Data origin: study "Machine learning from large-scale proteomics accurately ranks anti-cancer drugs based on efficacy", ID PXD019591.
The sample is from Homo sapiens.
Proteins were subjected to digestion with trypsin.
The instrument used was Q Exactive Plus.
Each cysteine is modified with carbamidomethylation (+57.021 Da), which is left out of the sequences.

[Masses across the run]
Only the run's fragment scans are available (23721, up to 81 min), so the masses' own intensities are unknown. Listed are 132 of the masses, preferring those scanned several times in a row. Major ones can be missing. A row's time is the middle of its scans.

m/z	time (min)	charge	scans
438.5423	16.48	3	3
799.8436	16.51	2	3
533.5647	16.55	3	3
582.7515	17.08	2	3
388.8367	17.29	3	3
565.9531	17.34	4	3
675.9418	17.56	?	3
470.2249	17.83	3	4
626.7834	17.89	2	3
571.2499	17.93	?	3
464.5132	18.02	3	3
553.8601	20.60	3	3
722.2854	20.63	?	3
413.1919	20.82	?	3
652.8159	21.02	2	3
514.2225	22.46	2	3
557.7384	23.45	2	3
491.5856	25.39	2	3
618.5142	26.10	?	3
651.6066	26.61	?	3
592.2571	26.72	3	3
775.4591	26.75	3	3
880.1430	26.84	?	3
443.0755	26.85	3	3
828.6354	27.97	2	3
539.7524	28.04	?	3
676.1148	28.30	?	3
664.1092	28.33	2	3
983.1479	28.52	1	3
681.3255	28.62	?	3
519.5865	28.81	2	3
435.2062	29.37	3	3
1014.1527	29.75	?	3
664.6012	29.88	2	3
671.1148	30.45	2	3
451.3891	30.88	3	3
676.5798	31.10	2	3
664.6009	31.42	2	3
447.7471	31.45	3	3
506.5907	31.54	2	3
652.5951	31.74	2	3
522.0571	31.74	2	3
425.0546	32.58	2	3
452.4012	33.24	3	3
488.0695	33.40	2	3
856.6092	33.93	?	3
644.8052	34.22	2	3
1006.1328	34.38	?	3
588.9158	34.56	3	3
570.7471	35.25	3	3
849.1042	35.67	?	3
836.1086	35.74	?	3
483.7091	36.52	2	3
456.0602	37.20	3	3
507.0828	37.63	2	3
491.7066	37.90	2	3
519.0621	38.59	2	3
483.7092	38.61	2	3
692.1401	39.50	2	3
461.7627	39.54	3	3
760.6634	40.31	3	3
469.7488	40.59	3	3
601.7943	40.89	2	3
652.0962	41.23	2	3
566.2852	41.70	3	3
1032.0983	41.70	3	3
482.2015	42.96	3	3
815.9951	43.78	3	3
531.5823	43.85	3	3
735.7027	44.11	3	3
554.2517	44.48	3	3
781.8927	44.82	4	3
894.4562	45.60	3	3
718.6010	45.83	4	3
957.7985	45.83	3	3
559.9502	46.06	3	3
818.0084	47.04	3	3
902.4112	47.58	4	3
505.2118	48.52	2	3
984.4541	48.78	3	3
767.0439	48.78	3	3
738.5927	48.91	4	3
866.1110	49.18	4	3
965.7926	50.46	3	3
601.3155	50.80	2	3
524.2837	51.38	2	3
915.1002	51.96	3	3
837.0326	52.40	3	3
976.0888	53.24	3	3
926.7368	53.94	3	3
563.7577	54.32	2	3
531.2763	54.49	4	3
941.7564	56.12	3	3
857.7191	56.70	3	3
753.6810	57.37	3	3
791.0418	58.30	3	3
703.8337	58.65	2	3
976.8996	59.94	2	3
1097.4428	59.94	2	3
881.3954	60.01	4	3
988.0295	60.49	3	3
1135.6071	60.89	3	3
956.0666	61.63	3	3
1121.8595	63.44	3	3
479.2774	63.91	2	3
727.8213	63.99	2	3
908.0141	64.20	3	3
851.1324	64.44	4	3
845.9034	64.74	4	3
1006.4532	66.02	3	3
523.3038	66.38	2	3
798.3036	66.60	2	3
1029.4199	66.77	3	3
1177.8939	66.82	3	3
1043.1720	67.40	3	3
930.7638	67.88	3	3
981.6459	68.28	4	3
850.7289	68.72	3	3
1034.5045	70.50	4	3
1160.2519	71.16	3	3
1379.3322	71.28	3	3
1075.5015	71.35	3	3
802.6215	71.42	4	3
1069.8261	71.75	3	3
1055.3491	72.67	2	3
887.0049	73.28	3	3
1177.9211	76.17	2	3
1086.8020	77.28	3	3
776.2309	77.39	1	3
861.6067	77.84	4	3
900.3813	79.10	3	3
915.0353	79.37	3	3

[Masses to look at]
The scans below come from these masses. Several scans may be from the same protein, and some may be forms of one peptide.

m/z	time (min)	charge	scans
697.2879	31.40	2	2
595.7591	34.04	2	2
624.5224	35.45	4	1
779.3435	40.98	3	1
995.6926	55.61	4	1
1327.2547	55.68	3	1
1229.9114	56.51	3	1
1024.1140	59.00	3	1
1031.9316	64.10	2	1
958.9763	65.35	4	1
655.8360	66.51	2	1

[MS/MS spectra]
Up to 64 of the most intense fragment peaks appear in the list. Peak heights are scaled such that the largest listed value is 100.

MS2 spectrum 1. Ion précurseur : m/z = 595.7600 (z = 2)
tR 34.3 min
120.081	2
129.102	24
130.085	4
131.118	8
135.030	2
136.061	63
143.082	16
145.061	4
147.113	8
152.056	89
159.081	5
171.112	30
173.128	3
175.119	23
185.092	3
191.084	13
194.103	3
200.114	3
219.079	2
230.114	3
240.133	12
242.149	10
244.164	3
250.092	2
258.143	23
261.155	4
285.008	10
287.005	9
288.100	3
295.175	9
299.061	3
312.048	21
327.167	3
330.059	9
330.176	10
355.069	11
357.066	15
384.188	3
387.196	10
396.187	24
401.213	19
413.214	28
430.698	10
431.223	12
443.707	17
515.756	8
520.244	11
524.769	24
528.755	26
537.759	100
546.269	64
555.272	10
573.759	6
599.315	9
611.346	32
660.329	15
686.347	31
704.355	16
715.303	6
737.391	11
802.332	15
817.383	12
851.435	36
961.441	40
Peaks accounted for:
171.112	b2
129.102	y1-H2O
258.143	b3
704.355	y7-H3PO4
802.332	y7
240.133	b3-H2O
431.223	y4-H3PO4
330.176	y3-H3PO4
147.113	y1
715.303	y6
130.085	y1-NH3
261.155	y2
Candidate sequences:
1. IGSMSSVTS(ph)NK: likely, 75%
2. IGSMSSVT(ph)SNK: unlikely, 10%
The fragments leave the site open.
Protein: Protein ITPRID2 (ITPRID2, P28290)

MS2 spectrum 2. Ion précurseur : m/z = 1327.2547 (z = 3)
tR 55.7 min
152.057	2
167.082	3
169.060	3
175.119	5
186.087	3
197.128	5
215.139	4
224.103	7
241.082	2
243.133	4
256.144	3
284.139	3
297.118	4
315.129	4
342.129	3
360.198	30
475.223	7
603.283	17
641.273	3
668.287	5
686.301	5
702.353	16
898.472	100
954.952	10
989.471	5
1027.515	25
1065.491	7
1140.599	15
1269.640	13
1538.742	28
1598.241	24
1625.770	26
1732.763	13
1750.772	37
Peaks accounted for:
898.472	y8
1750.772	b15
360.198	y3
1538.742	y14
1625.770	y15
1027.515	y9
603.283	y5
702.353	y6
1140.599	y10
1732.763	b15-H2O
1269.640	y11
954.952	y17^2+
475.223	y4
668.287	b6-H2O
197.128	int PV
175.119	y1
989.471	y18-H3PO4^2+
686.301	b6
297.118	int EGQ-H2O
315.129	int EGQ
243.133	b2
215.139	a2
342.129	int PDE
284.139	int PW
186.087	int GQ
256.144	int PW-CO
Candidate sequences:
1. ELEGQEPEPRPTEEEPGS(ph)PWSGPDELEPVVQDGQR: probable, 90%
Protein: Zinc finger protein ZFPM1 (ZFPM1, Q8IX07)

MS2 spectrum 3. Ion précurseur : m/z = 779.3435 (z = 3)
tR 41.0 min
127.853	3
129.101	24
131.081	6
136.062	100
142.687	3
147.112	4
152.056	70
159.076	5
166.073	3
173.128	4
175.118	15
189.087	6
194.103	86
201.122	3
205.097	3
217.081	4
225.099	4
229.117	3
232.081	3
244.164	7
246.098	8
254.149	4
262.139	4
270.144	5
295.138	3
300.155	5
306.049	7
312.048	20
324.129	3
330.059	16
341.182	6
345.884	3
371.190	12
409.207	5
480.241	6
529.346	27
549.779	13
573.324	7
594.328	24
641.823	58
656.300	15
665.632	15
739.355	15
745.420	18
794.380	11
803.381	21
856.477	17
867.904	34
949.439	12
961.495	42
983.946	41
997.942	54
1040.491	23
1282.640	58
Peaks accounted for: no ion series assigned
Candidate sequences: no peptide assigned

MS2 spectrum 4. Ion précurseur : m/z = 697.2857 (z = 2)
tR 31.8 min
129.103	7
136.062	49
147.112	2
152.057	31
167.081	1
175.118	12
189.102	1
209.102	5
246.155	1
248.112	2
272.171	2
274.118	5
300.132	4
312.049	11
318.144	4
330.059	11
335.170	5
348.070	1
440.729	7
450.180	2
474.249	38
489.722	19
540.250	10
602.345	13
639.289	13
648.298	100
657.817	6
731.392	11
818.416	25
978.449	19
Peaks accounted for:
648.298	prec-H3PO4^2+
474.249	y4
818.416	y7
489.722	y8^2+
978.449	y8
602.345	y5
175.118	y1
731.392	y6
540.250	y9^2+
318.144	b3-H3PO4
246.155	y2
Candidate sequences:
1. S(ph)FTCSEKPMAR: confident, 98%
Protein: Rho guanine nucleotide exchange factor 17 (ARHGEF17, Q96PE2)

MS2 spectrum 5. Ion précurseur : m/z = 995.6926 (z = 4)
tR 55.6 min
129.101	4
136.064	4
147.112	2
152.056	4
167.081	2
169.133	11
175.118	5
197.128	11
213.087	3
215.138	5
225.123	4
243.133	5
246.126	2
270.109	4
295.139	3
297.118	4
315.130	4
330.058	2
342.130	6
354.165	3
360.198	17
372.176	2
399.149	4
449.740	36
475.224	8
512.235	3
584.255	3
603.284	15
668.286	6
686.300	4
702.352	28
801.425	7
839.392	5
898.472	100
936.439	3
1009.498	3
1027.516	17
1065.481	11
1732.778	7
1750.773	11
The same neutral mass as scan 2, at another charge and at about the same time. The peaks in common include scan 2's b15, y1, y3, y4, y5, y6, y8 and y9.
Peaks accounted for:
898.472	y8
449.740	y8^2+
702.352	y6
360.198	y3
1027.516	y9
603.284	y5
1750.773	b15
197.128	int PV
169.133	int PV-CO
475.224	y4
1732.778	b15-H2O
801.425	y7
342.130	int PDE
668.286	b6-H2O
215.138	a2
175.118	y1
243.133	b2
297.118	int EGQ-H2O
225.123	b2-H2O
270.109	int GPD
686.300	b6
399.149	int GPDE
315.130	int EGQ
213.087	int PD
354.165	b3-H2O
1009.498	y9-H2O
584.255	int PDELE
372.176	b3
Candidate sequences:
1. ELEGQEPEPRPTEEEPGS(ph)PWSGPDELEPVVQDGQR: likely, 70%
2. ELEGQEPEPRPTEEEPGSPWS(ph)GPDELEPVVQDGQR: unlikely, 20%
The fragments leave the site open.
Protein: Zinc finger protein ZFPM1 (ZFPM1, Q8IX07)

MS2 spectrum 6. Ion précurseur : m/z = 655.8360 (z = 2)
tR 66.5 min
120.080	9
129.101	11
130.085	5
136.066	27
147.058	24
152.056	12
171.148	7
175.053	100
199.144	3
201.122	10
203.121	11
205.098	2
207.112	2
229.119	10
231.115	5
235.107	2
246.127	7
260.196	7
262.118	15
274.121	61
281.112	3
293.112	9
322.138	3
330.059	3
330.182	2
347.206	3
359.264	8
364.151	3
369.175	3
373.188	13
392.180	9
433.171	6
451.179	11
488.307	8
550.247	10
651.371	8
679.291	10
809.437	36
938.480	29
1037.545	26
Peaks accounted for:
175.053	b1
274.121	b2
809.437	y7
938.480	y8
1037.545	y9
147.058	a1
373.188	b3
451.179	int ESAY
129.101	y1-H2O
229.119	int VE
201.122	int VE-CO
392.180	int YEV
293.112	int YE
651.371	y5
488.307	y4
359.264	y3
171.148	int VV-CO
246.127	a2
260.196	y2
130.085	y1-NH3
199.144	int VV
364.151	int AYE
322.138	int SAY
235.107	int AY
207.112	int AY-CO
Candidate sequences:
1. (carb)-MVVESAYEVIK: probable, 90%
Protein: L-lactate dehydrogenase B chain (LDHB, P07195)

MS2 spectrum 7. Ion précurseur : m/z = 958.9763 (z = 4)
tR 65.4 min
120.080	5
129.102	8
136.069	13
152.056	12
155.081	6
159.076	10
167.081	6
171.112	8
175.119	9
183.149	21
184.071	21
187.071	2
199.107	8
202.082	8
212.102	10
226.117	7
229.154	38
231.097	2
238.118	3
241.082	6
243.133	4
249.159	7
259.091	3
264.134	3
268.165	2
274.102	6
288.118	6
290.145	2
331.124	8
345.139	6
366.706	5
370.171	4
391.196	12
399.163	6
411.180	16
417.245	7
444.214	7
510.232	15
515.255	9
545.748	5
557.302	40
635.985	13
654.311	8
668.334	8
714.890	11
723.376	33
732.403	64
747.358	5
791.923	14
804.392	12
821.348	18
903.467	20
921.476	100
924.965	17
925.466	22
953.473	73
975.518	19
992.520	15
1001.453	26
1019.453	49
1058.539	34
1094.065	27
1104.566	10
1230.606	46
Peaks accounted for:
921.476	y9-H3PO4
953.473	b18^2+
1019.453	y9
1230.606	b24^2+
557.302	y5
1058.539	b20^2+
723.376	y7-H3PO4
1094.065	b21^2+
925.466	b17^2+ M+1
183.149	a2
821.348	y7
924.965	b17^2+
411.180	y7^2+
992.520	y10-H3PO4
510.232	y9^2+
804.392	b15^2+
159.076	int AS
175.119	y1
199.107	int PT
171.112	int LG
345.139	int ASAD
274.102	int SAD
155.081	int GP
545.748	y10^2+
120.080	imm. F
187.071	int AD
268.165	int GPL
290.145	y2
Candidate sequences:
1. LPPDSLGSFQQQHTALQGPLASADLGLAPTPS(ph)PGLDR: probable, 90%
Protein: Zinc finger protein ZFPM1 (ZFPM1, Q8IX07)

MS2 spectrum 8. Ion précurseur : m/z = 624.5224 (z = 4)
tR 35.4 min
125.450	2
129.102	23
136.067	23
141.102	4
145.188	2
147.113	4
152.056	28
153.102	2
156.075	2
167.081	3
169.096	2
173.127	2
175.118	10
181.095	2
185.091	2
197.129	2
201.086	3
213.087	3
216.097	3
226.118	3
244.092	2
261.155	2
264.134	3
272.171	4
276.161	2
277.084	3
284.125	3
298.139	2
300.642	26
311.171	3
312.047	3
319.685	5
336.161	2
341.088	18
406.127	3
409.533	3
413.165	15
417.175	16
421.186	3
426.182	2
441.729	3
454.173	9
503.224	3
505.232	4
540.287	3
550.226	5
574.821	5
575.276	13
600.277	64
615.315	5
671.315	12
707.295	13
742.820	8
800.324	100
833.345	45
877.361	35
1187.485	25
Peaks accounted for:
800.324	b13^2+
600.277	y4
877.361	b15^2+
300.642	y4^2+
1187.485	b9
129.102	y1-H2O
341.088	int PY(ph)
413.165	int PEAD
707.295	b11^2+
671.315	y5
454.173	int PY(ph)L
141.102	int AP-CO
147.113	y1
201.086	int EA
226.118	int PGA
503.224	y3
284.125	int ADP
216.097	int SQ
213.087	int DP
185.091	int DP-CO
336.161	y5^2+
298.139	int PEA
169.096	int AP
Candidate sequences:
1. YCRPESQEHPEADPGAAPY(ph)LK: probable, 90%
Protein: a variant or close relative of Signal transducer and activator of transcription 3 (STAT3, P40763)

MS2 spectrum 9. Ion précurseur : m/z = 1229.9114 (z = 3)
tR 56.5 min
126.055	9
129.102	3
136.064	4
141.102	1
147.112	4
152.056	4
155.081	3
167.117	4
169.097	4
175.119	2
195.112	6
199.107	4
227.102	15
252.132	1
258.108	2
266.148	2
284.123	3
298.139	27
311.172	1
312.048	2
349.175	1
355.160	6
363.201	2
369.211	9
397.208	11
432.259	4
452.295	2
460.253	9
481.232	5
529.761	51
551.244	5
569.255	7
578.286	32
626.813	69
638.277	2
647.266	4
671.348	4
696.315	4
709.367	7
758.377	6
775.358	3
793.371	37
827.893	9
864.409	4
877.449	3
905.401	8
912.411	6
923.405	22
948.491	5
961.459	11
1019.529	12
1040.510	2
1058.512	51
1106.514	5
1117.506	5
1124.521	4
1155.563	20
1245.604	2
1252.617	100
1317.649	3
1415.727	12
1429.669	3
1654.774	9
Peaks accounted for:
1252.617	y12
626.813	y12^2+
529.761	y10^2+
1058.512	y10
793.371	y7
578.286	y11^2+
298.139	int APE
923.405	b9
1155.563	y11
227.102	int PE
961.459	y9
397.208	int LGPE
460.253	int PPPPA
905.401	b9-H2O
569.255	b6
355.160	int EPQ
195.112	int PP
481.232	y9^2+
551.244	b6-H2O
1117.506	b11
167.117	int PP-CO
696.315	y6
169.097	int PA
864.409	y8
147.112	y1
199.107	int PE-CO
647.266	int PPSYSD
129.102	y1-H2O
284.123	int GPE
775.358	y7-H2O
155.081	int GP
1040.510	y10-H2O
363.201	int PPPA
258.108	int QE
266.148	int PPA
349.175	y3
141.102	int PA-CO
311.172	int PAAA
252.132	int PPG
Candidate sequences:
1. DGLGPEPQEPPPGPPPS(ph)PAAAPEAVPPPPAPPSYSDK: probable, 90%
Protein: Zinc finger protein ZFPM1 (ZFPM1, Q8IX07)

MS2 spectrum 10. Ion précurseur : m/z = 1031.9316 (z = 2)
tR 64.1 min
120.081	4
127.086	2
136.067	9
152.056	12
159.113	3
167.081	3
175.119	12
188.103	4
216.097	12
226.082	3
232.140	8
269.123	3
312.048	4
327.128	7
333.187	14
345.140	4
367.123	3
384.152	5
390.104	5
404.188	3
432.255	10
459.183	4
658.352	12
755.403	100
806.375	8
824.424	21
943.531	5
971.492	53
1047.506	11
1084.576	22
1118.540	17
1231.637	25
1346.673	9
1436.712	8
Peaks accounted for:
755.403	y7
971.492	y9-H3PO4
1231.637	y11-H3PO4
1084.576	y10-H3PO4
824.424	y8-H3PO4
333.187	y3
216.097	b2
175.119	y1
658.352	y6
432.255	y4
1346.673	y12-H3PO4
232.140	y2
327.128	b3-H2O
390.104	int NCD
120.081	imm. F
345.140	b3
459.183	b4
188.103	a2
Candidate sequences:
1. NTENCDFLFS(ph)PPEVTGR: confident, 99%
Protein: Transforming acidic coiled-coil-containing protein 3 (TACC3, Q9Y6A5)

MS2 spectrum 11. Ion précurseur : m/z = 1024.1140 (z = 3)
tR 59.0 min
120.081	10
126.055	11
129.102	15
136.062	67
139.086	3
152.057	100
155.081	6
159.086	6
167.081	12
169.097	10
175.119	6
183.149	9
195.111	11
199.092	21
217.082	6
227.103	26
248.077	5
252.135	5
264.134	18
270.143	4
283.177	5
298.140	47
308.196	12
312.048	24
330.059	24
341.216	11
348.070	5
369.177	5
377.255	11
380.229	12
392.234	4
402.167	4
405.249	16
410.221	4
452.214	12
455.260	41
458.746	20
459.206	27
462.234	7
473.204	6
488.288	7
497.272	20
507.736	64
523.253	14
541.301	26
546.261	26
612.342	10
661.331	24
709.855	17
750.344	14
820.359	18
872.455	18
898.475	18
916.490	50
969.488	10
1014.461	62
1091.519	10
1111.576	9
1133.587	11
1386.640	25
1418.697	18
Peaks accounted for:
507.736	y10^2+
1014.461	y10
916.490	y10-H3PO4
298.140	int APE
455.260	y5
459.206	y9^2+
661.331	y13^2+
458.746	y10-H3PO4^2+
820.359	y8
1418.697	y14
709.855	y14^2+
405.249	int PPPL
129.102	y1-H2O
523.253	b6-H2O
308.196	int PPL
452.214	b5-H2O
612.342	y13-H3PO4^2+
155.081	b2-H2O
252.135	int TAP-H2O
369.177	int APEA
283.177	y3-H2O
270.143	int TAP
402.167	y8-NH3^2+
410.221	y9-H3PO4^2+
Candidate sequences:
1. ATAPEAPS(ph)PPSADVNS(ph)PPPLPPPTS(ph)PGGPK: unlikely, 20%
2. AT(ph)APEAPS(ph)PPSADVNSPPPLPPPTS(ph)PGGPK: unlikely, 10%
3. ATAPEAPS(ph)PPS(ph)ADVNSPPPLPPPTS(ph)PGGPK: unlikely, 5%
4. AT(ph)APEAPSPPSADVNS(ph)PPPLPPPTS(ph)PGGPK: unlikely, 5%
The fragments leave the site open.
Protein: Zinc finger protein ZFPM1 (ZFPM1, Q8IX07), if the peptide is right

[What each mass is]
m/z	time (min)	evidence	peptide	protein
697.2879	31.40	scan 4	S(ph)FTCSEKPMAR	ARHGEF17
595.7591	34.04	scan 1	IGSMSSVTS(ph)NK (site uncertain)	ITPRID2
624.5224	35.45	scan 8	YCRPESQEHPEADPGAAPY(ph)LK	a variant or close relative of STAT3
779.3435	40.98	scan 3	unassigned	-
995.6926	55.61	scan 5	ELEGQEPEPRPTEEEPGS(ph)PWSGPDELEPVVQDGQR (site uncertain)	ZFPM1
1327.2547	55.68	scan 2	ELEGQEPEPRPTEEEPGS(ph)PWSGPDELEPVVQDGQR	ZFPM1
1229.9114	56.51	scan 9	DGLGPEPQEPPPGPPPS(ph)PAAAPEAVPPPPAPPSYSDK	ZFPM1
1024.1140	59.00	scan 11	ATAPEAPS(ph)PPSADVNS(ph)PPPLPPPTS(ph)PGGPK (only a guess)	ZFPM1, if the peptide is right
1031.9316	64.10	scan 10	NTENCDFLFS(ph)PPEVTGR	TACC3
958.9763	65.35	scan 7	LPPDSLGSFQQQHTALQGPLASADLGLAPTPS(ph)PGLDR	ZFPM1
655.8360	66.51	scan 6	(carb)-MVVESAYEVIK	LDHB

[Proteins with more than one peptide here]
- Scans 2, 5, 7 and 9: 3 peptides of Zinc finger protein ZFPM1 (ZFPM1, Q8IX07). These scans cover residues 67-101, 394-430 and 919-955 of its 1006 residues. Scan 11 may belong here too.